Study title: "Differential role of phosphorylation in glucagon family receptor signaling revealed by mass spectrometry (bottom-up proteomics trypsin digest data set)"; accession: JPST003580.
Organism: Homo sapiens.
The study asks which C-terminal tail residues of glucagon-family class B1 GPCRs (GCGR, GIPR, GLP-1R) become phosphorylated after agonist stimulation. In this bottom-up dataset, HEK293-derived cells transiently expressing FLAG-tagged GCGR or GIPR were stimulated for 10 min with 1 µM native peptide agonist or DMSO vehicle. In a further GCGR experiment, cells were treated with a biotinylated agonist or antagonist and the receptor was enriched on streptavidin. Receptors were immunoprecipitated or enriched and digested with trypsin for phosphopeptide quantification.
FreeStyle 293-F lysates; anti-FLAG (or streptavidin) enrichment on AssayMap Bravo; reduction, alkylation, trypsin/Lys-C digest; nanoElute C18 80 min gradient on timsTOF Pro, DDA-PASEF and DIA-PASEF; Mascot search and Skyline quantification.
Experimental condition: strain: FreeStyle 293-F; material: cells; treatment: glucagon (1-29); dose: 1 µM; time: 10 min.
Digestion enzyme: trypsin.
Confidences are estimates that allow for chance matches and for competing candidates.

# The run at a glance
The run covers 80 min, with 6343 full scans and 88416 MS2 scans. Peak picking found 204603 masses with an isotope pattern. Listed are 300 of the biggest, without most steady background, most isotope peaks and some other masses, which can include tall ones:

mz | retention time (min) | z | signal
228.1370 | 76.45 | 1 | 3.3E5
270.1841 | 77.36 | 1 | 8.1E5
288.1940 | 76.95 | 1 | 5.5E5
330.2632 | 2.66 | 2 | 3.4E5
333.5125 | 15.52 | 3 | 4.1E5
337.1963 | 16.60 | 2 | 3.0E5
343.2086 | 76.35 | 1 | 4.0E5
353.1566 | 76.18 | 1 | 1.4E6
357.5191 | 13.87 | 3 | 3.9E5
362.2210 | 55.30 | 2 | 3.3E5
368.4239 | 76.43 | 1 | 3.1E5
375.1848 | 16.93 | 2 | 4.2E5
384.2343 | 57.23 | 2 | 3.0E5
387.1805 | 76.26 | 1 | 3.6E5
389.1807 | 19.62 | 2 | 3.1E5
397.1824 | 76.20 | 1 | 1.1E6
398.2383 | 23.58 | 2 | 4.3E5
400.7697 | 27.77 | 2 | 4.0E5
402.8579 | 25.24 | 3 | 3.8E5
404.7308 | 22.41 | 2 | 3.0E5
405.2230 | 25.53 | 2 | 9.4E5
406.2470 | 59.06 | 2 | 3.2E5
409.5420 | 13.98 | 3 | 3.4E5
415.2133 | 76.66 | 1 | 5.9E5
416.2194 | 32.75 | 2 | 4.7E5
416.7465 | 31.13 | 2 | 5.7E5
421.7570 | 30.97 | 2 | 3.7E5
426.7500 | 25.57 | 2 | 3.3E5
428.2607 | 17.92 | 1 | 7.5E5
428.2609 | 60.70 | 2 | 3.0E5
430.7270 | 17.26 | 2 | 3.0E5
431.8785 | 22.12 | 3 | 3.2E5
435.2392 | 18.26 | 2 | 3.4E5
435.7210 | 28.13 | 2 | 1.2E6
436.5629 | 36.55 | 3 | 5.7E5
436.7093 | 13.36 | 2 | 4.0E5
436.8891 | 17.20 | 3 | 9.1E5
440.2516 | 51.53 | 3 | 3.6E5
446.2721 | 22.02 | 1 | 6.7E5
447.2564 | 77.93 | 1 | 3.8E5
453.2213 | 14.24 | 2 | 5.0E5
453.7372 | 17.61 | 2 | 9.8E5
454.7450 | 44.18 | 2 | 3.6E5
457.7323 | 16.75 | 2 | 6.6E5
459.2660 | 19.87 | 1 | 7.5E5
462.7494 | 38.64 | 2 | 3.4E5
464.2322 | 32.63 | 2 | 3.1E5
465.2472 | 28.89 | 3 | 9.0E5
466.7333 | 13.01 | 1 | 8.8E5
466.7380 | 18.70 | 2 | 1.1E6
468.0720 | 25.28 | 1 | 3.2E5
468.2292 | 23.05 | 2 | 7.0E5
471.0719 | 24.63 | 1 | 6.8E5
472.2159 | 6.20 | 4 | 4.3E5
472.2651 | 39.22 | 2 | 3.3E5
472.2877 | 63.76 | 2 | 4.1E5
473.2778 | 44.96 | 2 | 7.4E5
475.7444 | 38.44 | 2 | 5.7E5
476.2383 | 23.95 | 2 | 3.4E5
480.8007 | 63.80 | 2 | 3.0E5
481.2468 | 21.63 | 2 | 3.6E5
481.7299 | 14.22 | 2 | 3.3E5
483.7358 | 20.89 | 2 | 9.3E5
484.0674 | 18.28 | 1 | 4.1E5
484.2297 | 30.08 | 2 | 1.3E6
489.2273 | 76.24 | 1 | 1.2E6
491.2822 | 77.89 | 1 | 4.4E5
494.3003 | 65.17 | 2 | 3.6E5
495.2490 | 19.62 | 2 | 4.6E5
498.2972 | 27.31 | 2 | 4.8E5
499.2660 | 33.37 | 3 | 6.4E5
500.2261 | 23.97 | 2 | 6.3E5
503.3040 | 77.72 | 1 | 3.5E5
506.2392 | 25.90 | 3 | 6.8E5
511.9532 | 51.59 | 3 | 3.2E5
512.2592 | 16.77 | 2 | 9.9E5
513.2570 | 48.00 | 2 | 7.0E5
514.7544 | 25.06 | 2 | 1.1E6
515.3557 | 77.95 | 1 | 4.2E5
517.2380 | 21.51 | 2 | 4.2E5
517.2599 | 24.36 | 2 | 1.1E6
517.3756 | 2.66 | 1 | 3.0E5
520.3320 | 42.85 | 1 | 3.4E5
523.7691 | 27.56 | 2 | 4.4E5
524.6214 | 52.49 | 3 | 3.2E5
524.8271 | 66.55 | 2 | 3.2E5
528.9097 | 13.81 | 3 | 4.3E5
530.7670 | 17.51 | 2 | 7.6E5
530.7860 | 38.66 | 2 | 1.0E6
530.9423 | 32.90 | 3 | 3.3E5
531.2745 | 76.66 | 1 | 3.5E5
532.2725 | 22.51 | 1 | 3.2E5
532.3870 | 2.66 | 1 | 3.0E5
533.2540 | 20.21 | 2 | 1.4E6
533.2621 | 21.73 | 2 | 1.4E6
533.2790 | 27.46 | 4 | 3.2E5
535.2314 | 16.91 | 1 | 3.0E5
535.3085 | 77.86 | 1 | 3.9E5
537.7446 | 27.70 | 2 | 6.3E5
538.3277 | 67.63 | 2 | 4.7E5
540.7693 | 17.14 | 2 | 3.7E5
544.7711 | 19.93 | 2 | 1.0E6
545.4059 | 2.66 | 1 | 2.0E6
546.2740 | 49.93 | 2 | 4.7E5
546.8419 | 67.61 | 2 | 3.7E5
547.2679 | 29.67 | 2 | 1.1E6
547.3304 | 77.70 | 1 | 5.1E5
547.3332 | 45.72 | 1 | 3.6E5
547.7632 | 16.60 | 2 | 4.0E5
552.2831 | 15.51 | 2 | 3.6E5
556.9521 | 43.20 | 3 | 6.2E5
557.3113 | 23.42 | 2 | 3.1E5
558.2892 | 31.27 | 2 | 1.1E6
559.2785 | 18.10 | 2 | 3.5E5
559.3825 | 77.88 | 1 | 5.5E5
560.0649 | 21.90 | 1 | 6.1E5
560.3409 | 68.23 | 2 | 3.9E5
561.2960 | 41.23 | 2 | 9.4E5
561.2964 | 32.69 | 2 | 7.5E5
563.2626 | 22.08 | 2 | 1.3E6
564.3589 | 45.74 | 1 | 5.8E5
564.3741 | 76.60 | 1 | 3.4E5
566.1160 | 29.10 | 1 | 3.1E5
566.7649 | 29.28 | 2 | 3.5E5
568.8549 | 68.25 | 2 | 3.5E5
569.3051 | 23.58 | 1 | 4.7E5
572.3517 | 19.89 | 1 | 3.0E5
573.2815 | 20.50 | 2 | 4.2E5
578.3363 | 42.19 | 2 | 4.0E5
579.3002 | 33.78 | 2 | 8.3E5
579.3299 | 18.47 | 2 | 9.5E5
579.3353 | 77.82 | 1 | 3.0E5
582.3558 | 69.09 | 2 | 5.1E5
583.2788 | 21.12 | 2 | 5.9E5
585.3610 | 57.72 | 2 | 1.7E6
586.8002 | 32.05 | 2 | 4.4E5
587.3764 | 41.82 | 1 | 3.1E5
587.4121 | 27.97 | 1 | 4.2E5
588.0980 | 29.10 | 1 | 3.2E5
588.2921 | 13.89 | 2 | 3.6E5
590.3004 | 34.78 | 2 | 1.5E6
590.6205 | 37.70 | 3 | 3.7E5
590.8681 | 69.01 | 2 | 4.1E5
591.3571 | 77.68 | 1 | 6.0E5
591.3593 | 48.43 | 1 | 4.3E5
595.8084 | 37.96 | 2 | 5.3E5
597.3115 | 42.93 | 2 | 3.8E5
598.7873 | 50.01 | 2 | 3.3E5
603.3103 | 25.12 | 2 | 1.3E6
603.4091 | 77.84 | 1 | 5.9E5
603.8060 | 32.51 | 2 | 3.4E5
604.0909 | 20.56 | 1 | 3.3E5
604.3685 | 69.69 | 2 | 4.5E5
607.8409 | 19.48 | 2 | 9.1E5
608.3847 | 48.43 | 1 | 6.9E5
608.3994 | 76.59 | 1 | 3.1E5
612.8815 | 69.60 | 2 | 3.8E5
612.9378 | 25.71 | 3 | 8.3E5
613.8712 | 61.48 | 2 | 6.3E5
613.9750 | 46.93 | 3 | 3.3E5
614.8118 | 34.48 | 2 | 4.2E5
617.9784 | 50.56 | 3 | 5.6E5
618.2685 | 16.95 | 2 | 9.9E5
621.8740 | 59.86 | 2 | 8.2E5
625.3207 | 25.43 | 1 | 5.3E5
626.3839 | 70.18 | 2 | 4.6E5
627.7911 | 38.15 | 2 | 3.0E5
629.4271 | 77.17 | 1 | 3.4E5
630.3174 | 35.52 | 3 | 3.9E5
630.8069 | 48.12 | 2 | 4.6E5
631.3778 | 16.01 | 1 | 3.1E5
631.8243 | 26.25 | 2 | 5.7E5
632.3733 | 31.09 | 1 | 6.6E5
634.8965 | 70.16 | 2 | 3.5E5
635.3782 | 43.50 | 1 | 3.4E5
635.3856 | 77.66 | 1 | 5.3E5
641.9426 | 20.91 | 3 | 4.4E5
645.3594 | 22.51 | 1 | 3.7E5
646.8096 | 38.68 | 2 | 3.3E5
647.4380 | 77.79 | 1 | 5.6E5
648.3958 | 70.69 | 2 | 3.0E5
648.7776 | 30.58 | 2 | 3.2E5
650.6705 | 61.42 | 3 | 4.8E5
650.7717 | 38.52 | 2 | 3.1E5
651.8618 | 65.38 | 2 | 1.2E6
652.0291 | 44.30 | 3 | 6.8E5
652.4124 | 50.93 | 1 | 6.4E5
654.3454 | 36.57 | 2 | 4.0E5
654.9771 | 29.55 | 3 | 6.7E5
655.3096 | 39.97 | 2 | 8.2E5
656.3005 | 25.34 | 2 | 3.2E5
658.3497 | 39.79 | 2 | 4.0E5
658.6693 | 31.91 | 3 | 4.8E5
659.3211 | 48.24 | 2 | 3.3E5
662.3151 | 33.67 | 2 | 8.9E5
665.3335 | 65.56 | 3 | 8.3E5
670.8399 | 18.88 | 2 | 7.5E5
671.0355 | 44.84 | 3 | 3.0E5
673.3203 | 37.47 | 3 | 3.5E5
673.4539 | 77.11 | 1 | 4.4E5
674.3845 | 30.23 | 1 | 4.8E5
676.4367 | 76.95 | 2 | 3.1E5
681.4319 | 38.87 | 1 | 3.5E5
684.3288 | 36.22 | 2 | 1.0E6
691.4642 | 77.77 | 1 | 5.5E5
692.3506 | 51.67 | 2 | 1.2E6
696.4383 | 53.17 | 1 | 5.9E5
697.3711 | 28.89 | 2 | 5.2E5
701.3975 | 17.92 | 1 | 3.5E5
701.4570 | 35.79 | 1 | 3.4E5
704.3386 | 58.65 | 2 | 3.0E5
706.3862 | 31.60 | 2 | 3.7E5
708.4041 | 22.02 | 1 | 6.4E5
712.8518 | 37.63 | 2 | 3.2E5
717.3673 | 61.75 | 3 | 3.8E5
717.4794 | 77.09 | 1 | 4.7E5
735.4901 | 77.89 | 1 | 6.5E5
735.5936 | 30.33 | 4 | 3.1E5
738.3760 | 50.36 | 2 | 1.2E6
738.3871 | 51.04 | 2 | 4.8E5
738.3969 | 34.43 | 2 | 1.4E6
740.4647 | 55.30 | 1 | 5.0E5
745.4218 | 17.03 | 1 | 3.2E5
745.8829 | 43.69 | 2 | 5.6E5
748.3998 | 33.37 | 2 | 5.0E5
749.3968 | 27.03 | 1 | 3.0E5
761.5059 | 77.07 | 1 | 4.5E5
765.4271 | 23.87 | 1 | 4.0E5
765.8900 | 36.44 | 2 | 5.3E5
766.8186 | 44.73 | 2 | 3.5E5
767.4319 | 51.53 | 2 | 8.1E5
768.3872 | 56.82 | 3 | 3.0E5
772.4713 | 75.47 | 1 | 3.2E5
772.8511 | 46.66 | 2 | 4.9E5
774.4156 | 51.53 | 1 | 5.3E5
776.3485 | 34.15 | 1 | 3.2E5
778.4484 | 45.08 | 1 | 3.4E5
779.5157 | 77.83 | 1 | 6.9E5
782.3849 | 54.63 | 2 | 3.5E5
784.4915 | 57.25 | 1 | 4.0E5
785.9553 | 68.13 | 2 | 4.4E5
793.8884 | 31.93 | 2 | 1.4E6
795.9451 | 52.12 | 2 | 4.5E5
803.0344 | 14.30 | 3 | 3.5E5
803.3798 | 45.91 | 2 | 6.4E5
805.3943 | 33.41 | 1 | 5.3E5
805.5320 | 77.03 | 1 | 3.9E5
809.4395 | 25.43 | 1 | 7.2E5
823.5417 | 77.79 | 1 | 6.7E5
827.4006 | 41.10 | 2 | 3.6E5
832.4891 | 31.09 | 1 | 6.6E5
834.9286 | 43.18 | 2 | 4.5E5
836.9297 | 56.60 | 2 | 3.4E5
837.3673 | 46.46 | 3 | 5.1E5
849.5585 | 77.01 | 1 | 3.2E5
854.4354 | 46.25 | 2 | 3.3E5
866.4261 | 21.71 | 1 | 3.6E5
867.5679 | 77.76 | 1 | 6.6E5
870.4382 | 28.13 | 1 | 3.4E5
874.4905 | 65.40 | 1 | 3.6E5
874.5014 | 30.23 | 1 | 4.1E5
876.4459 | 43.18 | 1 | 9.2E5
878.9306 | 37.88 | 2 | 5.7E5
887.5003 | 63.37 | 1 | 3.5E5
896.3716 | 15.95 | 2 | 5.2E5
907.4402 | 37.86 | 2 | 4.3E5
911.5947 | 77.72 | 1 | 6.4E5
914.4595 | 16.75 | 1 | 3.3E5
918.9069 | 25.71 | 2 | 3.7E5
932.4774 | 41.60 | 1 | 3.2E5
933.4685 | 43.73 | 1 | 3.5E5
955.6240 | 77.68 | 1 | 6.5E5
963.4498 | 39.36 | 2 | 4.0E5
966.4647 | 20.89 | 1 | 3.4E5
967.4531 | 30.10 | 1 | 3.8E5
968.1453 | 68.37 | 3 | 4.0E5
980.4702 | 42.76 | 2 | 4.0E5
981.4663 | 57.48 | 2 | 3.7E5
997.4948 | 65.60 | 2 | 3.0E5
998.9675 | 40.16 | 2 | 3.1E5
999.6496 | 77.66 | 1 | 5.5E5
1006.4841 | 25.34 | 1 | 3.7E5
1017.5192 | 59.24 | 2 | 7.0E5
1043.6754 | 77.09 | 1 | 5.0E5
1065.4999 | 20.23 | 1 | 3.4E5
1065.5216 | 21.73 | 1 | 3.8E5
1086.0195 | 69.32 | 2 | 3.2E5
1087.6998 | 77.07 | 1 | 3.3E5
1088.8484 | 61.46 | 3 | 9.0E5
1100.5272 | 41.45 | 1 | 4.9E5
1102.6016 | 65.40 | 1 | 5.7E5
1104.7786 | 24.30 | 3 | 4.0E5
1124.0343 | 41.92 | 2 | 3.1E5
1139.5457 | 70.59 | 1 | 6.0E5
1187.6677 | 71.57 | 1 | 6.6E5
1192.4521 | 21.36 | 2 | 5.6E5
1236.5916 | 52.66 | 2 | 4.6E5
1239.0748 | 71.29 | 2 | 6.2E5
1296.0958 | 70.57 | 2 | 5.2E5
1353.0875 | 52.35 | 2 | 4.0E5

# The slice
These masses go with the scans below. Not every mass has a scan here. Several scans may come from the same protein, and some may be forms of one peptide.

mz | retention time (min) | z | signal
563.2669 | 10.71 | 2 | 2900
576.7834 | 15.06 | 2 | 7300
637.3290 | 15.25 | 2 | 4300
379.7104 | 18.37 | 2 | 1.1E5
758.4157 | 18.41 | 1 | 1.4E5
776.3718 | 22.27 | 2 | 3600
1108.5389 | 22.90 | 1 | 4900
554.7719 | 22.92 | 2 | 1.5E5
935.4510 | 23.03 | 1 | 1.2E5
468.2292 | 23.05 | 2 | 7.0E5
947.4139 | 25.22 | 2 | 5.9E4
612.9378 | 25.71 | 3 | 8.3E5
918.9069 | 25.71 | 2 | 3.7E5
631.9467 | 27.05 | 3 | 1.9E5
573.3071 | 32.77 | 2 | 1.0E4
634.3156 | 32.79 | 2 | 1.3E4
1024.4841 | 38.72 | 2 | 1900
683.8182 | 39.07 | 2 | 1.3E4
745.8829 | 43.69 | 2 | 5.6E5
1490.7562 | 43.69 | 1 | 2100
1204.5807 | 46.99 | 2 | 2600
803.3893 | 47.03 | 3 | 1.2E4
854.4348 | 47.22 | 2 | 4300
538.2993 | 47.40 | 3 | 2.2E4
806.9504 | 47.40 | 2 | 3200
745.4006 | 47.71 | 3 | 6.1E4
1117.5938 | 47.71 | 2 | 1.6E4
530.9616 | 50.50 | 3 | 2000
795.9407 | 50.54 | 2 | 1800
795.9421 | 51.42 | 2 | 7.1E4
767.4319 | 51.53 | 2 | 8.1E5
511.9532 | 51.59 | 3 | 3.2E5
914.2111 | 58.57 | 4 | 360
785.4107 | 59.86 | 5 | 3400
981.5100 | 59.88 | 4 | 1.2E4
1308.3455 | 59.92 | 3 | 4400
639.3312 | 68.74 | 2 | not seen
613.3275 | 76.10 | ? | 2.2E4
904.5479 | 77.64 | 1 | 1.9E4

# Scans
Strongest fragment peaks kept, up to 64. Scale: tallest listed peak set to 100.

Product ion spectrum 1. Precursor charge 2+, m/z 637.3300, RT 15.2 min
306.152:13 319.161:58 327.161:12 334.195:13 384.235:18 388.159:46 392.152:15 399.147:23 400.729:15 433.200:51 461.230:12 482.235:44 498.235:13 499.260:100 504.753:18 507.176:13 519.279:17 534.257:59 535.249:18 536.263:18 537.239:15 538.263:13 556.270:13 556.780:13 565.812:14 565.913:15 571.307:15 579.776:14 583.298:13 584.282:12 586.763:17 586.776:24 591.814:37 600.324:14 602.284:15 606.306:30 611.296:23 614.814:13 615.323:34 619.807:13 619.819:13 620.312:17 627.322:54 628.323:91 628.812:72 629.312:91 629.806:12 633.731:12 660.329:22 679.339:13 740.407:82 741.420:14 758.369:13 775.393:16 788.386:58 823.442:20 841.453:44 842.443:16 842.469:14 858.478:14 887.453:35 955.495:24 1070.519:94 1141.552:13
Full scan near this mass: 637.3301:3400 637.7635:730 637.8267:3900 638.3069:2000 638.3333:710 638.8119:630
Fragment annotation: 319.161 -> y(2), 433.200 -> y(3), 534.257 -> y(4), 775.393 -> y(6), 384.235 -> b(3), 499.260 -> b(4), 627.322 -> b(5), 740.407 -> b(6), 841.453 -> b(7), 955.495 -> b(8), 1070.519 -> b(9), 758.369 -> y(6)-NH3, 482.235 -> b(4)-NH3, 823.442 -> b(7)-H2O, 628.323 -> parent-H2O^2, 628.812 -> parent-NH3^2, 629.312 -> parent-NH3^2 13C
Call: RQVDQLTNDK[+57.0215] (tentative); RQVDQLTND[+57.0215]K (doubtful)

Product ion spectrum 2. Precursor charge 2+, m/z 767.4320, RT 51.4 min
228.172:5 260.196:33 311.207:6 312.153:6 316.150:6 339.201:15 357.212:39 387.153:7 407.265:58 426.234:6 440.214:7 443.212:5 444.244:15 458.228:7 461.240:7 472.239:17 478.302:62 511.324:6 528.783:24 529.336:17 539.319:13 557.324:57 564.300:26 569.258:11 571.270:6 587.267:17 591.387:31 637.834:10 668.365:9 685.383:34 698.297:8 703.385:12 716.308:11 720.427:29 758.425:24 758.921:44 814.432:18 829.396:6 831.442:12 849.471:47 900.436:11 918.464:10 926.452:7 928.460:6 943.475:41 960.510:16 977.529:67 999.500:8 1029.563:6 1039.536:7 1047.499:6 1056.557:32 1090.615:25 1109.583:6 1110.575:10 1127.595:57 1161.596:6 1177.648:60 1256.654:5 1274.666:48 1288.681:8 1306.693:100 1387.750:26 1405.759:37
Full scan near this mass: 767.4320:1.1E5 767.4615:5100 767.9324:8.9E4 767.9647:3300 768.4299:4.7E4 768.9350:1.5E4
Fragment annotation: 260.196 -> y(2), 407.265 -> y(3), 478.302 -> y(4), 591.387 -> y(5), 720.427 -> y(6), 849.471 -> y(7), 977.529 -> y(8), 1090.615 -> y(9), 1177.648 -> y(10), 1306.693 -> y(11), 1405.759 -> y(12), 703.385 -> y(12)^2, 228.172 -> b(2), 357.212 -> b(3), 444.244 -> b(4), 557.324 -> b(5), 685.383 -> b(6), 814.432 -> b(7), 943.475 -> b(8), 472.239 -> b(8)^2, 1056.557 -> b(9), 528.783 -> b(9)^2, 1127.595 -> b(10), 564.300 -> b(10)^2, 1274.666 -> b(11), 637.834 -> b(11)^2, 1387.750 -> b(12), 960.510 -> y(8)-NH3, 1288.681 -> y(11)-H2O, 339.201 -> b(3)-H2O, 426.234 -> b(4)-H2O, 539.319 -> b(5)-H2O, 668.365 -> b(6)-NH3, 926.452 -> b(8)-NH3, 1039.536 -> b(9)-NH3, 1109.583 -> b(10)-H2O, 1110.575 -> b(10)-NH3, 1256.654 -> b(11)-H2O, 529.336 -> a(5), 758.425 -> parent-H2O^2, 758.921 -> parent-NH3^2, 316.150 -> internal VES, 387.153 -> internal QEE, 443.212 -> internal EEIA, 458.228 -> internal ESLQ, 461.240 -> internal EIAF
Call: KVESLQEEIAFLK (confident)

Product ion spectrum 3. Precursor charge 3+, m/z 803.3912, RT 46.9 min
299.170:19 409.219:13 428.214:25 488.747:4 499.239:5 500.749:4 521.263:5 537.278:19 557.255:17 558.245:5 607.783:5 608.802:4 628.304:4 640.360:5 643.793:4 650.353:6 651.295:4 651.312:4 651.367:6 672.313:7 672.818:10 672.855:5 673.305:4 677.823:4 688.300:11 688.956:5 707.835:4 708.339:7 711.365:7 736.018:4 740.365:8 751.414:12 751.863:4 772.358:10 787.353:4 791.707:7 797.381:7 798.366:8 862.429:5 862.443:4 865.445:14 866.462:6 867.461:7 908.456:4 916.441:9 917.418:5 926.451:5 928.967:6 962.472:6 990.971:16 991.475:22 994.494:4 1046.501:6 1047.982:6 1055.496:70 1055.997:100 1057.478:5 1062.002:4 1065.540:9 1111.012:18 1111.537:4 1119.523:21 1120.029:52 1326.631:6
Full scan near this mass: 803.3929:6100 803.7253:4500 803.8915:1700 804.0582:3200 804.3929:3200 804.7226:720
Fragment annotation: 409.219 -> y(3), 537.278 -> y(4), 650.353 -> y(5), 751.414 -> y(6), 865.445 -> y(7), 994.494 -> y(8), 1065.540 -> y(9), 740.365 -> y(12)^2, 926.451 -> y(15)^2, 990.971 -> y(16)^2, 1055.496 -> y(17)^2, 1119.523 -> y(18)^2, 299.170 -> b(2), 428.214 -> b(3), 557.255 -> b(4), 688.300 -> b(5), 672.313 -> b(10)^2, 707.835 -> b(11)^2, 772.358 -> b(12)^2, 488.747 -> y(8)-H2O^2, 1046.501 -> y(17)-H2O^2, 1111.012 -> y(18)-NH3^2, 991.475 -> b(16)-H2O^2, 797.381 -> parent-H2O^3, 672.818 -> b(10)^2 13C, 708.339 -> b(11)^2 13C, 1055.997 -> y(17)^2 13C, 1120.029 -> y(18)^2 13C
Call: [+57.0215]-LQEEMLQREEAENTLQSFR (fairly confident)

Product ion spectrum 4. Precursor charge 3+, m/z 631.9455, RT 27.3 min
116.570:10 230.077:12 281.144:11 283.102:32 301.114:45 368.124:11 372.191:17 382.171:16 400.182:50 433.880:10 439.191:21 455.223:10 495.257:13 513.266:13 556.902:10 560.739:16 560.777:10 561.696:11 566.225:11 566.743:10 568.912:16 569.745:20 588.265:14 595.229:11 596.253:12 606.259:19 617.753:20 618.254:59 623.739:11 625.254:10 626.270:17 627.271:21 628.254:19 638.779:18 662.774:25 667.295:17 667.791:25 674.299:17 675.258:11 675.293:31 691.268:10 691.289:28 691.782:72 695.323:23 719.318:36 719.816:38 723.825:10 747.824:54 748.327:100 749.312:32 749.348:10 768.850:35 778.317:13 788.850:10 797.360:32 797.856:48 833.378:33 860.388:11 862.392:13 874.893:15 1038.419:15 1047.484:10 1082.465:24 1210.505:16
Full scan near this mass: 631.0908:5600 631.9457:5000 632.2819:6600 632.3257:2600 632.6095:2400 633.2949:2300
Fragment annotation: 628.254 -> y(5), 569.745 -> y(9)^2, 691.289 -> y(11)^2, 747.824 -> y(12)^2, 797.360 -> y(13)^2, 301.114 -> b(3), 400.182 -> b(4), 513.266 -> b(5), 560.739 -> y(9)-H2O^2, 625.254 -> y(10)-H2O^2, 788.850 -> y(13)-NH3^2, 283.102 -> b(3)-H2O, 382.171 -> b(4)-H2O, 495.257 -> b(5)-H2O, 372.191 -> a(4), 626.270 -> parent-NH3^3, 797.856 -> y(13)^2 13C
Call: DGQVINETSQH[+57.0215]HDDLE (doubtful)

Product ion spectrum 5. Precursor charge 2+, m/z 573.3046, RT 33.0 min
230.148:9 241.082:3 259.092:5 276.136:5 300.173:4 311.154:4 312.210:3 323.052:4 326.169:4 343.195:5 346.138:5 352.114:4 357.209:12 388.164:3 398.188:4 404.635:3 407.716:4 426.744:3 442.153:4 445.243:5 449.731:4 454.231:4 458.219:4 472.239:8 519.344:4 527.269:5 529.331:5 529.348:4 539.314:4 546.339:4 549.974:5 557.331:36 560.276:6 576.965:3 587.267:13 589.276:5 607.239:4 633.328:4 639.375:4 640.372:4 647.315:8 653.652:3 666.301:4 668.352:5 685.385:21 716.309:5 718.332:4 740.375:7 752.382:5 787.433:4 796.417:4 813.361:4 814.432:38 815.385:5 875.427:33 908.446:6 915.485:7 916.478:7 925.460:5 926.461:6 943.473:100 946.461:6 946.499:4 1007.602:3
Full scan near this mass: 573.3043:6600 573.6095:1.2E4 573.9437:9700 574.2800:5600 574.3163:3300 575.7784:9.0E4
Relative to scan 2, this peptide measures about 388.25 Da lighter. The peaks in common include that scan's b(3), b(5), b(6), b(7), b(8) and b(8)^2. Moved by the same mass: that scan's y(8) to 589.276 (y(5) here).
Fragment annotation: 589.276 -> y(5), 357.209 -> b(3), 557.331 -> b(5), 685.385 -> b(6), 343.195 -> b(6)^2, 814.432 -> b(7), 407.716 -> b(7)^2, 943.473 -> b(8), 472.239 -> b(8)^2, 539.314 -> b(5)-H2O, 668.352 -> b(6)-NH3, 796.417 -> b(7)-H2O, 925.460 -> b(8)-H2O, 926.461 -> b(8)-NH3, 529.331 -> a(5), 241.082 -> internal EE-H2O, 259.092 -> internal EE, 458.219 -> internal ESLQ
Call: KVESLQEEIA (fairly confident)

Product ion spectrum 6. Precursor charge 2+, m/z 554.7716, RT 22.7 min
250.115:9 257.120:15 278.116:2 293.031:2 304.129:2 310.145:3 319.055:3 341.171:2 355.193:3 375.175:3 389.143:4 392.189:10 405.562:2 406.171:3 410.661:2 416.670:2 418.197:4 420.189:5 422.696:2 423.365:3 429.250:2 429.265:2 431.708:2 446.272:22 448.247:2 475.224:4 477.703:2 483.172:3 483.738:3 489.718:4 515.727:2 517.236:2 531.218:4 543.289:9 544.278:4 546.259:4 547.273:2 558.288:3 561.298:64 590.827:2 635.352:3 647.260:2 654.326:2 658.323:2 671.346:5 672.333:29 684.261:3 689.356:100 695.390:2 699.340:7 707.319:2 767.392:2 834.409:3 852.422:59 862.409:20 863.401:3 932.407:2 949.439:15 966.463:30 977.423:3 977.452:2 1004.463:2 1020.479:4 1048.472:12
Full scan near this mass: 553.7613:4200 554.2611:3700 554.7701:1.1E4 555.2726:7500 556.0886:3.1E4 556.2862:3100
Fragment annotation: 446.272 -> y(4), 561.298 -> y(5), 689.356 -> y(6), 852.422 -> y(7), 966.463 -> y(8), 483.738 -> y(8)^2, 257.120 -> b(3), 420.189 -> b(4), 429.250 -> y(4)-NH3, 543.289 -> y(5)-H2O, 544.278 -> y(5)-NH3, 671.346 -> y(6)-H2O, 672.333 -> y(6)-NH3, 834.409 -> y(7)-H2O, 418.197 -> y(7)-NH3^2, 949.439 -> y(8)-NH3, 475.224 -> y(8)-NH3^2, 1020.479 -> y(9)-NH3, 531.218 -> b(5)-NH3, 546.259 -> parent-NH3^2, 278.116 -> internal NY, 406.171 -> internal NYQ
Call: AANYQDTIGR (confident)

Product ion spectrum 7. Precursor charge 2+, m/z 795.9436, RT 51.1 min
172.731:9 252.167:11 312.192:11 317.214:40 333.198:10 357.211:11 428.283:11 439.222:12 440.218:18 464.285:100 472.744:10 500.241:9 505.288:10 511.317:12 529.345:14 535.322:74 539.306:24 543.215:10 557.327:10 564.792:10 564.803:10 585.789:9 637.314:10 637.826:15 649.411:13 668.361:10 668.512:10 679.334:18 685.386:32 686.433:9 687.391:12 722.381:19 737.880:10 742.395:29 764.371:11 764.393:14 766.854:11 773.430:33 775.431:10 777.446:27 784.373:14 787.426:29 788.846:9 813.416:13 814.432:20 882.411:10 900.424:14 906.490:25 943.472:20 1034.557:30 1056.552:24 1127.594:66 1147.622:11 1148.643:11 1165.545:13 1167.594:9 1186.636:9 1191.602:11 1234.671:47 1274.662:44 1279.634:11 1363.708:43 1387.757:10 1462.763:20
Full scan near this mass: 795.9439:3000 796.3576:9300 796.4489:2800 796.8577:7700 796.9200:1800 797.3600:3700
Fragment annotation: no assignments
Call: no peptide assigned

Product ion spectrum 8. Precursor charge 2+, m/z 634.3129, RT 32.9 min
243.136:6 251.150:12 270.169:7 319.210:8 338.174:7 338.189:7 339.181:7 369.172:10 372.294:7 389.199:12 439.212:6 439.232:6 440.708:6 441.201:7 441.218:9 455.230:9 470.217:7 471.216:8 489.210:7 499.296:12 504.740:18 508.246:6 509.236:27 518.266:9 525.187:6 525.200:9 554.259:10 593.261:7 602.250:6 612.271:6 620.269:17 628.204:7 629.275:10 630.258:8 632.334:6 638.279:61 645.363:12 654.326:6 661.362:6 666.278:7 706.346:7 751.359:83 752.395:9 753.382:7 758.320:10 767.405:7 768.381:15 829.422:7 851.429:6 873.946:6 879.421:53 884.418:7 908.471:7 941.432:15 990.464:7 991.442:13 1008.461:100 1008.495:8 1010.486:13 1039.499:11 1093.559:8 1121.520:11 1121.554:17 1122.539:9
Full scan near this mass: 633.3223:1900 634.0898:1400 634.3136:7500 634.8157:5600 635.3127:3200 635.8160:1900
Fragment annotation: 389.199 -> y(3), 251.150 -> b(2), 509.236 -> b(4), 638.279 -> b(5), 751.359 -> b(6), 879.421 -> b(7), 1008.461 -> b(8), 504.740 -> b(8)^2, 1121.554 -> b(9), 243.136 -> y(2)-NH3, 620.269 -> b(5)-H2O, 990.464 -> b(8)-H2O, 991.442 -> b(8)-NH3, 851.429 -> a(7), 1093.559 -> a(9)
Call: LHEEEIQELQ (confident)

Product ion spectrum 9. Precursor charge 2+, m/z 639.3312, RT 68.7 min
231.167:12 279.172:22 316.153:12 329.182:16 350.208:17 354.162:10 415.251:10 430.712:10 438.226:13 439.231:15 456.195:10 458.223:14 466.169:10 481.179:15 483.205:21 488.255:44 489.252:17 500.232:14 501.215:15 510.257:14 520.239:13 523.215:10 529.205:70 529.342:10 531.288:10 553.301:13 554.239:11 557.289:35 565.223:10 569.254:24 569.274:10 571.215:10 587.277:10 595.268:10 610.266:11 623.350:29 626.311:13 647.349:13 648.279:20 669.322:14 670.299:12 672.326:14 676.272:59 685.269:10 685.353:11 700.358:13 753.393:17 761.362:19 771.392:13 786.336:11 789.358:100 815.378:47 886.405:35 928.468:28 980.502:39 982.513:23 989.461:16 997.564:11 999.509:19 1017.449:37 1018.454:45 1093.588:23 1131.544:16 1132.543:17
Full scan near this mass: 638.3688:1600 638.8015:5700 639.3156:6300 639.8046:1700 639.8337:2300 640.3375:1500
Fragment annotation: 279.172 -> y(2), 350.208 -> y(3), 316.153 -> b(3), 557.289 -> b(5), 815.378 -> b(7), 928.468 -> b(8), 999.509 -> b(9), 669.322 -> b(6)-NH3
Call: VESLQEEIAFL (confident)

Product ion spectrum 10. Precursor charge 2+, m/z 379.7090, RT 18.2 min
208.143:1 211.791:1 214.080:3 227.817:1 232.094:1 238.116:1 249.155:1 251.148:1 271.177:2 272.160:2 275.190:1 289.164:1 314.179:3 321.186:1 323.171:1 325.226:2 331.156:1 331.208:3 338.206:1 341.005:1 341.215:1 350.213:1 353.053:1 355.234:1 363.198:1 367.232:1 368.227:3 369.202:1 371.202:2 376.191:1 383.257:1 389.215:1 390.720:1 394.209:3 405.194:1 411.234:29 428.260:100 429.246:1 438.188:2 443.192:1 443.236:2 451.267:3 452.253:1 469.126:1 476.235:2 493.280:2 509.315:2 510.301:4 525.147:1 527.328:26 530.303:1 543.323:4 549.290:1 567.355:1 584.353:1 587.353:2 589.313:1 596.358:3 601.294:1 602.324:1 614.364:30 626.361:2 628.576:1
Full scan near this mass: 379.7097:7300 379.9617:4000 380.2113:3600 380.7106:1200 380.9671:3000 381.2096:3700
Fragment annotation: 331.208 -> y(3), 428.260 -> y(4), 527.328 -> y(5), 614.364 -> y(6), 232.094 -> b(2), 331.156 -> b(3), 314.179 -> y(3)-NH3, 411.234 -> y(4)-NH3, 510.301 -> y(5)-NH3, 596.358 -> y(6)-H2O, 214.080 -> b(2)-H2O, 371.202 -> parent-NH3^2
Call: [+57.0215]-SSVPGVR (fairly confident)

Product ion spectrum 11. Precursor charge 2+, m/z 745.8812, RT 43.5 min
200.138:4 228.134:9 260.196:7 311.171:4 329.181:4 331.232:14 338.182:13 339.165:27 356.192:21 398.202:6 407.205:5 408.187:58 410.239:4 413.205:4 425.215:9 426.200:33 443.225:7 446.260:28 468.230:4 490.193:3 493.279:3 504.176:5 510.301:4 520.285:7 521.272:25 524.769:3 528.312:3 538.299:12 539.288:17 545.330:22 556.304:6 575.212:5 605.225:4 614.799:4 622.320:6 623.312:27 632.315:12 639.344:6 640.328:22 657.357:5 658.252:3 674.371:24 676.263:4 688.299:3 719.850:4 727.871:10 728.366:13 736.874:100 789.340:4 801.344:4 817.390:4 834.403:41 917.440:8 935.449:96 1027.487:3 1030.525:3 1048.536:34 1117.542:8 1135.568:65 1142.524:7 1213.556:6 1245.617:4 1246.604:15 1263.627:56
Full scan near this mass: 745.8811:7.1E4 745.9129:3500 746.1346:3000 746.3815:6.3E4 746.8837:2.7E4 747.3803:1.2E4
Fragment annotation: 260.196 -> y(2), 331.232 -> y(3), 446.260 -> y(4), 545.330 -> y(5), 674.371 -> y(6), 834.403 -> y(7), 935.449 -> y(8), 468.230 -> y(8)^2, 1048.536 -> y(9), 524.769 -> y(9)^2, 1135.568 -> y(10), 1263.627 -> y(11), 632.315 -> y(11)^2, 228.134 -> b(2), 356.192 -> b(3), 443.225 -> b(4), 556.304 -> b(5), 657.357 -> b(6), 817.390 -> b(7), 329.181 -> y(6)-NH3^2, 917.440 -> y(8)-H2O, 1030.525 -> y(9)-H2O, 1117.542 -> y(10)-H2O, 1245.617 -> y(11)-H2O, 1246.604 -> y(11)-NH3, 623.312 -> y(11)-H2O^2, 338.182 -> b(3)-H2O, 339.165 -> b(3)-NH3, 425.215 -> b(4)-H2O, 426.200 -> b(4)-NH3, 538.299 -> b(5)-H2O, 539.288 -> b(5)-NH3, 639.344 -> b(6)-H2O, 640.328 -> b(6)-NH3, 1027.487 -> b(9)-H2O, 1142.524 -> b(10)-H2O, 1213.556 -> b(11)-H2O, 200.138 -> a(2), 528.312 -> a(5), 736.874 -> parent-H2O^2, 490.193 -> internal TC[+57.0215]EV, 504.176 -> internal C[+57.0215]EVD
Call: QVQSLTC[+57.0215]EVDALK (confident)

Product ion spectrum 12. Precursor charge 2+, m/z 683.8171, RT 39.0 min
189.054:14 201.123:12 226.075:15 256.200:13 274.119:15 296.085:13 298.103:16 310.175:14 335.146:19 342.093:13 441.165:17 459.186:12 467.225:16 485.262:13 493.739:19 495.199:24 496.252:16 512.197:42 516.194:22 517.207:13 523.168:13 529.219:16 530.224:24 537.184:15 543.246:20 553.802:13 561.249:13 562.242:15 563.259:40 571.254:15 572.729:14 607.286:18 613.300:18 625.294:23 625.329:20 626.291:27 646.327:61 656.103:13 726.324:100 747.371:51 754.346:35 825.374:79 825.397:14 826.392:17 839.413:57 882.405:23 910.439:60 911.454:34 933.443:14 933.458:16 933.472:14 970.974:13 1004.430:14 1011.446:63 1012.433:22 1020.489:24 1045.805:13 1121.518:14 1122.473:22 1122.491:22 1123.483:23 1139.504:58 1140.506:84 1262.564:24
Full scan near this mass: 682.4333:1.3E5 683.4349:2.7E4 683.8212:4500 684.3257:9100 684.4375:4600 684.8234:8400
Fragment annotation: 310.175 -> y(2), 496.252 -> y(3), 625.294 -> y(4), 754.346 -> y(5), 825.374 -> y(6), 1011.446 -> y(7), 1139.504 -> y(8), 613.300 -> b(5), 607.286 -> y(4)-H2O, 1122.473 -> y(8)-NH3, 561.249 -> y(8)-H2O^2, 516.194 -> internal E[+57.0215]AEE, 1123.483 -> y(8)-NH3 13C
Call: NLQE[+57.0215]AEEWYK (leaning)

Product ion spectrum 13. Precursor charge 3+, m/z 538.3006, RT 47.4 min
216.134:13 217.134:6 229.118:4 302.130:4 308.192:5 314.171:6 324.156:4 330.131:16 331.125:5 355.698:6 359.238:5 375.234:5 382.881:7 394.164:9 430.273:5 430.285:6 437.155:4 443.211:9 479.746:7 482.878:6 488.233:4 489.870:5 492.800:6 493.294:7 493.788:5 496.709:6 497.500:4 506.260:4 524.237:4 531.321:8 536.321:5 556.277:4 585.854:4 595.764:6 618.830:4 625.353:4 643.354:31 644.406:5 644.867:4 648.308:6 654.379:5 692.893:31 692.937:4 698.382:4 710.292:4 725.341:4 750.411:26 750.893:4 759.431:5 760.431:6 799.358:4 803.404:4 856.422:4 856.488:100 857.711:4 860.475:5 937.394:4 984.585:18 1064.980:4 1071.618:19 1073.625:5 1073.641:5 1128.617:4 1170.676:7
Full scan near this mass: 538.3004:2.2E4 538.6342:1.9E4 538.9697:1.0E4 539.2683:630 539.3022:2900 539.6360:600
Fragment annotation: 359.238 -> y(3), 430.273 -> y(4), 531.321 -> y(5), 644.406 -> y(6), 759.431 -> y(7), 856.488 -> y(8), 984.585 -> y(9), 492.800 -> y(9)^2, 1071.618 -> y(10), 536.321 -> y(10)^2, 1170.676 -> y(11), 585.854 -> y(11)^2, 643.354 -> y(12)^2, 692.893 -> y(13)^2, 750.411 -> y(14)^2, 229.118 -> b(2), 443.211 -> b(4), 618.830 -> b(12)-H2O^2, 216.134 -> internal SK, 314.171 -> internal VDV, 330.131 -> internal DVD
Call: IDVDVSKPDLTAALR (confident)

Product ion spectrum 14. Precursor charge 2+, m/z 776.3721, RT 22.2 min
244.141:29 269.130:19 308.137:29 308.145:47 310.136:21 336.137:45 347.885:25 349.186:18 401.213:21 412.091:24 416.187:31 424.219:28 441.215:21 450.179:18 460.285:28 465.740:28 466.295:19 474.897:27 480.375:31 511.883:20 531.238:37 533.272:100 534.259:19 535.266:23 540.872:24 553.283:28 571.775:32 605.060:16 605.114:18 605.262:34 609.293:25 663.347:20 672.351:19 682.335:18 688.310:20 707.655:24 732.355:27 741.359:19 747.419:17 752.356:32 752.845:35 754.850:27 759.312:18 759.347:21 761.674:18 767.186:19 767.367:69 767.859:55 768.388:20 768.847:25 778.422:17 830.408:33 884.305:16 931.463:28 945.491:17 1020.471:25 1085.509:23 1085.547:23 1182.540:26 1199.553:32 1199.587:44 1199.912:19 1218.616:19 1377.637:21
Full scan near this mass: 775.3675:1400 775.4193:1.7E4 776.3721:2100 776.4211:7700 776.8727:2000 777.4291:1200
Fragment annotation: 349.186 -> y(3), 533.272 -> y(5), 424.219 -> y(8)^2, 682.335 -> y(14)^2, 336.137 -> b(2), 450.179 -> b(4), 1377.637 -> b(14), 244.141 -> y(2)-H2O, 672.351 -> y(6)-NH3, 830.408 -> y(8)-NH3, 931.463 -> y(9)-NH3, 465.740 -> y(9)-H2O^2, 1085.547 -> y(11)-NH3, 571.775 -> y(12)-NH3^2, 1199.587 -> y(13)-NH3, 308.145 -> a(2), 767.367 -> parent-H2O^2, 767.859 -> parent-NH3^2
Call: [+57.0215]-MFGGPGTASRPSSSR (fairly confident); M[+57.0215]FGGPGTASRPSSSR (doubtful)

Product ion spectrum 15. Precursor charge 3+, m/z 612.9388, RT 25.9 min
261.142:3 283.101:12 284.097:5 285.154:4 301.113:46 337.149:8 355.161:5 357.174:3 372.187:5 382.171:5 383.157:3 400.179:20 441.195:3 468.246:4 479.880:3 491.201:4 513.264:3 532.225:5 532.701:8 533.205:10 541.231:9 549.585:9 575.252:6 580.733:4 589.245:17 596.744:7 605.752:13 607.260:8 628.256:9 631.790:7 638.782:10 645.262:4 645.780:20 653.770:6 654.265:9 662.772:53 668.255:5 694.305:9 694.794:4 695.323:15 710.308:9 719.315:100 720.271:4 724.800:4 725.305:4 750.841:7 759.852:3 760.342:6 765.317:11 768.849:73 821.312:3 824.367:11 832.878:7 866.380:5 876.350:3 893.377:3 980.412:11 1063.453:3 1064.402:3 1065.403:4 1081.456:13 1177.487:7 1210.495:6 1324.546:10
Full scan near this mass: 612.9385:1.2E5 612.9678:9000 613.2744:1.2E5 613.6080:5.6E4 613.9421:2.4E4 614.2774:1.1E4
Fragment annotation: 261.142 -> y(2), 491.201 -> y(4), 628.256 -> y(5), 765.317 -> y(6), 383.157 -> y(6)^2, 893.377 -> y(7), 980.412 -> y(8), 1081.456 -> y(9), 541.231 -> y(9)^2, 1210.495 -> y(10), 605.752 -> y(10)^2, 1324.546 -> y(11), 662.772 -> y(11)^2, 719.315 -> y(12)^2, 768.849 -> y(13)^2, 832.878 -> y(14)^2, 301.113 -> b(3), 400.179 -> b(4), 513.264 -> b(5), 876.350 -> y(7)-NH3, 1063.453 -> y(9)-H2O, 532.225 -> y(9)-H2O^2, 596.744 -> y(10)-H2O^2, 653.770 -> y(11)-H2O^2, 654.265 -> y(11)-NH3^2, 710.308 -> y(12)-H2O^2, 759.852 -> y(13)-H2O^2, 760.342 -> y(13)-NH3^2, 824.367 -> y(14)-NH3^2, 283.101 -> b(3)-H2O, 382.171 -> b(4)-H2O, 372.187 -> a(4), 607.260 -> parent-NH3^3, 285.154 -> internal GQV, 357.174 -> internal INE
Call: DGQVINETSQHHDDLE (confident)

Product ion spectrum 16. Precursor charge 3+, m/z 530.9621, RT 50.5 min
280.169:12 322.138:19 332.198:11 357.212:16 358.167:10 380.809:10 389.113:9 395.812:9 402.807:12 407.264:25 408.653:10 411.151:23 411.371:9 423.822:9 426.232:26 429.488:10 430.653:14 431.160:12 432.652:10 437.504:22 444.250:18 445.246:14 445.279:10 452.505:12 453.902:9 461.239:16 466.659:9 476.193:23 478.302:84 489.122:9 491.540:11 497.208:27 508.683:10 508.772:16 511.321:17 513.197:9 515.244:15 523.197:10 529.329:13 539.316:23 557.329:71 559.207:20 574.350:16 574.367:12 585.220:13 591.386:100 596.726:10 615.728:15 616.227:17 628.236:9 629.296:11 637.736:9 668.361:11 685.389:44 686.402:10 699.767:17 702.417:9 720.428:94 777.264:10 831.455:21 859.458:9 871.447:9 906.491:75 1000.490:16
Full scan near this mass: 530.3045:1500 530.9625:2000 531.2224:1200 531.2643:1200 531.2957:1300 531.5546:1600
Against scan 2, the neutral mass is about 57.02 Da heavier. Recurring here: that scan's b(3), b(5), b(6), y(3), y(4), y(5) and y(6). Moved by the same mass: that scan's b(7) to 871.447, b(8) to 1000.490, y(7) to 906.491.
Fragment annotation: 407.264 -> y(3), 478.302 -> y(4), 591.386 -> y(5), 720.428 -> y(6), 906.491 -> y(7), 357.212 -> b(3), 557.329 -> b(5), 685.389 -> b(6), 871.447 -> b(7), 1000.490 -> b(8), 702.417 -> y(6)-H2O, 508.772 -> y(8)-H2O^2, 426.232 -> b(4)-H2O, 539.316 -> b(5)-H2O, 668.361 -> b(6)-NH3, 332.198 -> internal IAF, 445.279 -> internal IAFL, 461.239 -> internal EIAF, 515.244 -> internal SLQE[+57.0215]
Call: KVESLQE[+57.0215]EIAFLK (fairly confident)

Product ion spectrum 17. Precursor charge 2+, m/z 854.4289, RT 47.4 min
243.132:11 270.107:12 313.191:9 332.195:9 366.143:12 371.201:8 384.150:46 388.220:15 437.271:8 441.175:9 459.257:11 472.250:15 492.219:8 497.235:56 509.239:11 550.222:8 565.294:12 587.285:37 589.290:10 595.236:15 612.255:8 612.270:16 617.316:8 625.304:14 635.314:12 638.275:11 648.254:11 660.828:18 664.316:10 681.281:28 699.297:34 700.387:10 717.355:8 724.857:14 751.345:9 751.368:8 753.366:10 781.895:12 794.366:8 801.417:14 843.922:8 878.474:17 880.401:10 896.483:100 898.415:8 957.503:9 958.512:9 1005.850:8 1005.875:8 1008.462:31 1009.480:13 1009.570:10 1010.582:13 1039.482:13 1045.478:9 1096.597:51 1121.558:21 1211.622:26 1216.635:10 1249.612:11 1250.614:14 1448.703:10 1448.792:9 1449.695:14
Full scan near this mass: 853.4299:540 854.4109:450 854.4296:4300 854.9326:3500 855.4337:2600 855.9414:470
Against scan 8, this peptide measures about 440.23 Da heavier. The peaks in common include scan 8's b(4), b(5), b(6), b(8) and b(9). Shifted by that mass, divided by the ion's charge: that scan's b(8)^2 to 724.857 (b(12)^2 here).
Fragment annotation: 388.220 -> y(3), 459.257 -> y(4), 957.503 -> y(8), 509.239 -> b(4), 638.275 -> b(5), 751.368 -> b(6), 1008.462 -> b(8), 1121.558 -> b(9), 1249.612 -> b(10), 625.304 -> b(10)^2, 660.828 -> b(11)^2, 1448.703 -> b(12), 724.857 -> b(12)^2, 243.132 -> y(2)-NH3, 958.512 -> y(8) 13C, 1250.614 -> b(10) 13C, 1449.695 -> b(12) 13C
Call: LHEEEIQELQAQIQ (confident)

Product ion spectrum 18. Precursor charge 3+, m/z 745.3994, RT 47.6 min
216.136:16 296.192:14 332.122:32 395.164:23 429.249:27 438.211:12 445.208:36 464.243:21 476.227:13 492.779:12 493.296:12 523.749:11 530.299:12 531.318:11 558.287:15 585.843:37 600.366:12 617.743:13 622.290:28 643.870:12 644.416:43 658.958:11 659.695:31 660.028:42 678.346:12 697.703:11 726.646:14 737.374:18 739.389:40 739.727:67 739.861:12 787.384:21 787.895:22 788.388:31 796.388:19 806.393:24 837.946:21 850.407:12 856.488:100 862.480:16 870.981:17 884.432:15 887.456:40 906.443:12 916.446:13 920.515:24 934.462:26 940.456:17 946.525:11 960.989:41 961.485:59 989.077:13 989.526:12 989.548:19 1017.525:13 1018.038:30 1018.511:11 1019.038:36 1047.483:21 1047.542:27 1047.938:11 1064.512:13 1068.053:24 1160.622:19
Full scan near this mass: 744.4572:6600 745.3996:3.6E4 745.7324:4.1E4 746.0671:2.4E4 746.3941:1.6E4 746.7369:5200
Compared with scan 13, the neutral mass is about 621.30 Da heavier. The peaks in common include scan 13's y(5), y(6), y(8) and y(11)^2. Moved by the same mass: that scan's b(2) to 850.407 (b(7) here), b(4) to 1064.512 (b(9) here).
Fragment annotation: 531.318 -> y(5), 644.416 -> y(6), 856.488 -> y(8), 585.843 -> y(11)^2, 870.981 -> y(16)^2, 920.515 -> y(17)^2, 659.695 -> y(18)^3, 395.164 -> b(3), 622.290 -> b(5), 850.407 -> b(7), 1064.512 -> b(9), 862.480 -> y(16)-NH3^2, 476.227 -> b(4)-H2O, 1047.483 -> b(9)-NH3, 523.749 -> b(9)-H2O^2, 787.384 -> b(14)-NH3^2, 739.389 -> parent-H2O^3, 739.727 -> parent-NH3^3, 660.028 -> y(18)^3 13C
Call: EQHVQIDVDVSKPDLTAALR (fairly confident)

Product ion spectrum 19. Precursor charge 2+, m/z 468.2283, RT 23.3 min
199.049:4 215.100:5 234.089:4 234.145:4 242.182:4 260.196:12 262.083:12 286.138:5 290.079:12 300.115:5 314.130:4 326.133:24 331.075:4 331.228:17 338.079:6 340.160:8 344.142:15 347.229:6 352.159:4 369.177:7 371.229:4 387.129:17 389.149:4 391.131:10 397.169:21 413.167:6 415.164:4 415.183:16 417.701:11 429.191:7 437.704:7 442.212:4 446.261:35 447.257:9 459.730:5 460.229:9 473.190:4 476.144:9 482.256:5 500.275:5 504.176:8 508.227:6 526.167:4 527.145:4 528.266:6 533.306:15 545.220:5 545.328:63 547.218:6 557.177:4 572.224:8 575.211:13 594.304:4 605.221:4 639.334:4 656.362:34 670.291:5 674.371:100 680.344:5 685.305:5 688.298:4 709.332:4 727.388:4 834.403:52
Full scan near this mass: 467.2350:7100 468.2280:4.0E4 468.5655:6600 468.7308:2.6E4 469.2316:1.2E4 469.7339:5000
Compared with scan 11, the neutral mass is about 555.31 Da lighter. Recurring here: that scan's y(2), y(3), y(4), y(5), y(6) and y(7). Shifted by that mass: that scan's b(7) to 262.083 (b(2) here).
Fragment annotation: 260.196 -> y(2), 331.228 -> y(3), 446.261 -> y(4), 545.328 -> y(5), 674.371 -> y(6), 834.403 -> y(7), 417.701 -> y(7)^2, 262.083 -> b(2), 391.131 -> b(3), 605.221 -> b(5), 656.362 -> y(6)-H2O, 234.089 -> a(2), 215.100 -> internal VD, 286.138 -> internal VDA, 290.079 -> internal C[+57.0215]E, 326.133 -> internal EVD-H2O, 344.142 -> internal EVD, 389.149 -> internal C[+57.0215]EV, 415.183 -> internal EVDA, 504.176 -> internal C[+57.0215]EVD
Call: TC[+57.0215]EVDALK (confident)

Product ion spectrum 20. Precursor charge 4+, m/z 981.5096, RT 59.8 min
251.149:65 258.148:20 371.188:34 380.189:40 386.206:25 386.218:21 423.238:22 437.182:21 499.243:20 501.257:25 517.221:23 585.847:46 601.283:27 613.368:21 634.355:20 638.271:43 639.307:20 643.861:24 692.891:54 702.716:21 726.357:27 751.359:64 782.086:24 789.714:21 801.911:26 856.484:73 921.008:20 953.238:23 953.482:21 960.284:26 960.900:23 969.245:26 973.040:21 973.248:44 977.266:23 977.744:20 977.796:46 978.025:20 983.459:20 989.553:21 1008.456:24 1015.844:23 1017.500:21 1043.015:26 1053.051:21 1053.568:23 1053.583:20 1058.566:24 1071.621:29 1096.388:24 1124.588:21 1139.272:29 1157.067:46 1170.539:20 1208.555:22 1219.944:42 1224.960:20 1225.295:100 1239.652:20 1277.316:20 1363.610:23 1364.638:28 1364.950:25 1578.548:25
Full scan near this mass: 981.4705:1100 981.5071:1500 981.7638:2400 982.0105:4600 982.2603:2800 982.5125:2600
Compared with scan 17, this peptide measures about 2215.17 Da heavier. Recurring here: scan 17's b(5), b(6) and b(8).
Fragment annotation: 856.484 -> y(8), 1071.621 -> y(10), 585.847 -> y(11)^2, 692.891 -> y(13)^2, 1053.051 -> y(19)^2, 1224.960 -> y(32)^3, 953.238 -> y(33)^4, 251.149 -> b(2), 380.189 -> b(3), 638.271 -> b(5), 751.359 -> b(6), 1008.456 -> b(8), 1053.583 -> y(10)-H2O, 634.355 -> y(12)-H2O^2, 977.266 -> parent-NH3^4, 371.188 -> internal EIQ, 953.482 -> y(33)^4 13C
Call: LHEEEIQELQAQIQEQHVQIDVDVSKPDLTAALR (fairly confident)

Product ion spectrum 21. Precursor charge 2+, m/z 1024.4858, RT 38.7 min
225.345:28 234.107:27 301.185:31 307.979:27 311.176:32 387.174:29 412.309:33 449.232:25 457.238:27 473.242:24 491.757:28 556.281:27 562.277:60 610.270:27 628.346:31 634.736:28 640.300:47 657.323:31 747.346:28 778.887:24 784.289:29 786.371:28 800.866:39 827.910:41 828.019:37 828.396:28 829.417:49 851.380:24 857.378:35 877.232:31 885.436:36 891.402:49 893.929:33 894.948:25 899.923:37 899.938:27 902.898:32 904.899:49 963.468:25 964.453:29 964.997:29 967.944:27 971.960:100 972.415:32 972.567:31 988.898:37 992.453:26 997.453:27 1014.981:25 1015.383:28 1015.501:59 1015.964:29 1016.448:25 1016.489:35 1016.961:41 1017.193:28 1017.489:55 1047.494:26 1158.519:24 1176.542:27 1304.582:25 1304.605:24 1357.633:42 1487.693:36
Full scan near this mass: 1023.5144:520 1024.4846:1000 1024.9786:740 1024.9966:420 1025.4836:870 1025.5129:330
Fragment annotation: 234.107 -> y(2), 562.277 -> y(5), 891.402 -> y(8), 1176.542 -> y(10), 1304.605 -> y(11), 967.944 -> y(16)^2, 1357.633 -> b(11), 800.866 -> b(13)^2, 851.380 -> b(14)^2, 971.960 -> b(16)^2, 1158.519 -> y(10)-H2O, 1015.964 -> parent-NH3^2, 457.238 -> internal NTLQ
Call: LQEEMLQREEAENTLQS (confident)

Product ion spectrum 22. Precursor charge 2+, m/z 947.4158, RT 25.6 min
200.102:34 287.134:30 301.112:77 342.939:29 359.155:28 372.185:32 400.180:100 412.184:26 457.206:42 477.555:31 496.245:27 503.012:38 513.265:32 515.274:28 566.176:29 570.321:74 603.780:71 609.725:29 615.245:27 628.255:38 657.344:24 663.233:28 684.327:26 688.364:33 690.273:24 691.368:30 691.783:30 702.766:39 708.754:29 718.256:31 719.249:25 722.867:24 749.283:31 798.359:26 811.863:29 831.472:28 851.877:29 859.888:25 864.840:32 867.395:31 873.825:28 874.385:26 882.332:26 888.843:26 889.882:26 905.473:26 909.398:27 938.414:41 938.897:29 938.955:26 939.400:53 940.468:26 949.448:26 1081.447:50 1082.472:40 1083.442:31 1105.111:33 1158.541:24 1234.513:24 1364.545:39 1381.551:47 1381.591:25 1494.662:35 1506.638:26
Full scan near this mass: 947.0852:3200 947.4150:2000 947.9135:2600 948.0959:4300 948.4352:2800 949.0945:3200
Fragment annotation: 628.255 -> y(5), 1081.447 -> y(9), 1381.551 -> y(11), 301.112 -> b(3), 400.180 -> b(4), 513.265 -> b(5), 372.185 -> a(4), 938.897 -> parent-NH3^2, 939.400 -> parent-NH3^2 13C
Call: DGQVINE[+57.0215]TSQHHDDLE (doubtful)

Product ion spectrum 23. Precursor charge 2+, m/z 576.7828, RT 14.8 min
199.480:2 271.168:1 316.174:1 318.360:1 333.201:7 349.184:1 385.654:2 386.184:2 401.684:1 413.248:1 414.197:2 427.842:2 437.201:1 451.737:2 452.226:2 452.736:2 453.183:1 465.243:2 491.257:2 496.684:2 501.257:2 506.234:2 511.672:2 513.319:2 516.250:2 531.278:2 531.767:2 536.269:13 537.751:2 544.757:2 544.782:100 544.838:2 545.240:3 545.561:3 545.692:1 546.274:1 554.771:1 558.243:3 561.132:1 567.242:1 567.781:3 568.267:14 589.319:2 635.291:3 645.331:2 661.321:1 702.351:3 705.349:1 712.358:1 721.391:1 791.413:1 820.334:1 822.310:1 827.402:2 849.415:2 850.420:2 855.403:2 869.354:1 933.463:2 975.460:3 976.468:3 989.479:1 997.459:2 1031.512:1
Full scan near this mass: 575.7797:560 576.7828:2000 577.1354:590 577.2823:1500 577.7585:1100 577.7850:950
Fragment annotation: 491.257 -> y(5), 645.331 -> y(7), 702.351 -> y(8), 849.415 -> y(9), 501.257 -> b(5)-CH4SO, 401.684 -> b(8)-H2O^2, 437.201 -> b(9)-H2O^2, 544.782 -> parent-CH4SO^2, 567.781 -> parent-H2O^2, 568.267 -> parent-NH3^2, 850.420 -> y(9) 13C
Call: RM[+15.9949]FGGPGTASR (tentative)

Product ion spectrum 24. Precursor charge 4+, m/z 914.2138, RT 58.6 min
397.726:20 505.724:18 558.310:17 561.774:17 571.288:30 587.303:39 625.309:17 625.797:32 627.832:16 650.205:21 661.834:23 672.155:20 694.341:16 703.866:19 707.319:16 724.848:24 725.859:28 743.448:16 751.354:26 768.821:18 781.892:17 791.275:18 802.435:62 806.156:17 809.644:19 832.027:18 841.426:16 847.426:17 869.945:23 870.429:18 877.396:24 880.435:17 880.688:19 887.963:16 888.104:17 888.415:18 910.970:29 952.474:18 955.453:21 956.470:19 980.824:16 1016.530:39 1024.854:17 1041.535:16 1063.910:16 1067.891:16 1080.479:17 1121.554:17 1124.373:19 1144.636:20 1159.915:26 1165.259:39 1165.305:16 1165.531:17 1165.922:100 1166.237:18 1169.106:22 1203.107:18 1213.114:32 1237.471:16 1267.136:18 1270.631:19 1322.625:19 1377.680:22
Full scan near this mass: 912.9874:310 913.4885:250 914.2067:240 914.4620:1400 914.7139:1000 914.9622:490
Relative to scan 20, the neutral mass is about 269.18 Da lighter. Recurring here: scan 20's b(6). Shifted by that mass, divided by the ion's charge: that scan's y(8) to 587.303 (y(6) here), y(10) to 802.435 (y(8) here), y(13)^2 to 558.310 (y(11)^2 here).
Fragment annotation: 587.303 -> y(6), 802.435 -> y(8), 1016.530 -> y(10), 558.310 -> y(11)^2, 1203.107 -> y(22)^2, 1267.136 -> y(23)^2, 751.354 -> b(6), 1121.554 -> b(9), 625.309 -> b(10)^2, 724.848 -> b(12)^2, 1165.259 -> b(30)^3
Call: LHEEEIQELQAQIQEQHVQIDVDVSKPDLTAA (fairly confident)

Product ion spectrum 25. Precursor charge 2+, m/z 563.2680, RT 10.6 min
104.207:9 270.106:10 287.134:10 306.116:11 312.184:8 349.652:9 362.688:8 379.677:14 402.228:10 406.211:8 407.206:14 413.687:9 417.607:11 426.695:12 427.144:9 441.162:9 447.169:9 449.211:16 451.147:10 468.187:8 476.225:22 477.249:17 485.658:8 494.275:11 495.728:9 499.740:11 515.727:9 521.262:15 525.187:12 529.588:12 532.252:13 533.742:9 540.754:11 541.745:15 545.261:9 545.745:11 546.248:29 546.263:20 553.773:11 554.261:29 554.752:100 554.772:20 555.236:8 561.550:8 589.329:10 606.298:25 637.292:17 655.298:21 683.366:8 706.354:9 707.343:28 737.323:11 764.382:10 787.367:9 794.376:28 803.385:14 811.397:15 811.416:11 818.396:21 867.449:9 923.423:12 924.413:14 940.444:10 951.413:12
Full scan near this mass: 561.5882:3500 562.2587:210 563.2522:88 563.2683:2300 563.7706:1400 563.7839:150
Fragment annotation: 494.275 -> y(3), 362.688 -> y(5)^2, 811.397 -> y(6), 406.211 -> y(6)^2, 940.444 -> y(7), 951.413 -> b(7), 477.249 -> y(3)-NH3, 606.298 -> y(4)-NH3, 706.354 -> y(5)-H2O, 707.343 -> y(5)-NH3, 794.376 -> y(6)-NH3, 923.423 -> y(7)-NH3, 287.134 -> a(2), 554.261 -> parent-H2O^2, 554.752 -> parent-NH3^2, 447.169 -> internal ESTE, 449.211 -> internal EYR
Call: [+57.0215]-QESTEYRR (fairly confident)

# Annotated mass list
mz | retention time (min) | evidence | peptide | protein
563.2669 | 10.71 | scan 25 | [+57.0215]-QESTEYRR | VIM
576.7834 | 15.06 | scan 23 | RM[+15.9949]FGGPGTASR (uncertain) | VIM, if the peptide is right
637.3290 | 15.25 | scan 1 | RQVDQLTNDK[+57.0215] (only a guess) | VIM, if the peptide is right
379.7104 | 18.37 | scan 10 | [+57.0215]-SSVPGVR | VIM
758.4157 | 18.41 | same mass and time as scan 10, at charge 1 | [+57.0215]-SSVPGVR | VIM
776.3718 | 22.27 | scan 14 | [+57.0215]-MFGGPGTASRPSSSR (site uncertain) | VIM
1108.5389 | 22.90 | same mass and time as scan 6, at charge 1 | AANYQDTIGR | VIM
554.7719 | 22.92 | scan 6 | AANYQDTIGR | VIM
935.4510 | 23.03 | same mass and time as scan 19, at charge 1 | TC[+57.0215]EVDALK | VIM
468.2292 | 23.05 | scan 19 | TC[+57.0215]EVDALK | VIM
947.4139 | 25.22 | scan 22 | DGQVINE[+57.0215]TSQHHDDLE (only a guess) | VIM, if the peptide is right
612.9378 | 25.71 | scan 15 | DGQVINETSQHHDDLE | VIM
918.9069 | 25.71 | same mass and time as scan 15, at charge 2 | DGQVINETSQHHDDLE | VIM
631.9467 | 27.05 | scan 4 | DGQVINETSQH[+57.0215]HDDLE (only a guess) | VIM, if the peptide is right
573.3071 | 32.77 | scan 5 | KVESLQEEIA | VIM
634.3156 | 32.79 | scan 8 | LHEEEIQELQ | VIM
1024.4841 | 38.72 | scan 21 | LQEEMLQREEAENTLQS | VIM
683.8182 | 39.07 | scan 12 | NLQE[+57.0215]AEEWYK (uncertain) | VIM (or a close relative), if the peptide is right
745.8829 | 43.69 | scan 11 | QVQSLTC[+57.0215]EVDALK | VIM
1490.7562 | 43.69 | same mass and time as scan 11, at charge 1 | QVQSLTC[+57.0215]EVDALK | VIM
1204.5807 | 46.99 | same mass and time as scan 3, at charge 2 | [+57.0215]-LQEEMLQREEAENTLQSFR | VIM
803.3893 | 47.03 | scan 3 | [+57.0215]-LQEEMLQREEAENTLQSFR | VIM
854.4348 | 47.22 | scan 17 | LHEEEIQELQAQIQ | VIM
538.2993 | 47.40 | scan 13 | IDVDVSKPDLTAALR | VIM
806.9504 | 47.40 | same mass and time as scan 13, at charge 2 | IDVDVSKPDLTAALR | VIM
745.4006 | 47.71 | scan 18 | EQHVQIDVDVSKPDLTAALR | VIM
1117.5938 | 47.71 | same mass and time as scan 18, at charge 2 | EQHVQIDVDVSKPDLTAALR | VIM
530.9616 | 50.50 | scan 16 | KVESLQE[+57.0215]EIAFLK | VIM
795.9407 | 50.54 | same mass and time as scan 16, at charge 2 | KVESLQE[+57.0215]EIAFLK | VIM
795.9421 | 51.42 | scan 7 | not assigned | -
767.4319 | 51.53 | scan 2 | KVESLQEEIAFLK | VIM
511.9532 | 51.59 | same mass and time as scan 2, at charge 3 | KVESLQEEIAFLK | VIM
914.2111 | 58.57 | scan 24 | LHEEEIQELQAQIQEQHVQIDVDVSKPDLTAA | VIM
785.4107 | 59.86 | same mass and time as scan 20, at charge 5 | LHEEEIQELQAQIQEQHVQIDVDVSKPDLTAALR | VIM
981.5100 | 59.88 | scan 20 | LHEEEIQELQAQIQEQHVQIDVDVSKPDLTAALR | VIM
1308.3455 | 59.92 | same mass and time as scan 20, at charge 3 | LHEEEIQELQAQIQEQHVQIDVDVSKPDLTAALR | VIM
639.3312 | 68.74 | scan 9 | VESLQEEIAFL | VIM
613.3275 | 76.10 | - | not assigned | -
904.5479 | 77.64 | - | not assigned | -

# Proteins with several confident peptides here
- Scans 2, 3, 5, 6, 8, 9, 10, 11, 13, 14, 15, 16, 17, 18, 19, 20, 21, 24 and 25: 18 peptides of Vimentin (VIM, P08670). These scans cover residues 14-28, 72-78, 189-207, 223-235, 237-270, 314-334, 355-364 and 451-466 of its 466 residues. Scans 1, 4, 12, 22 and 23 may belong here too.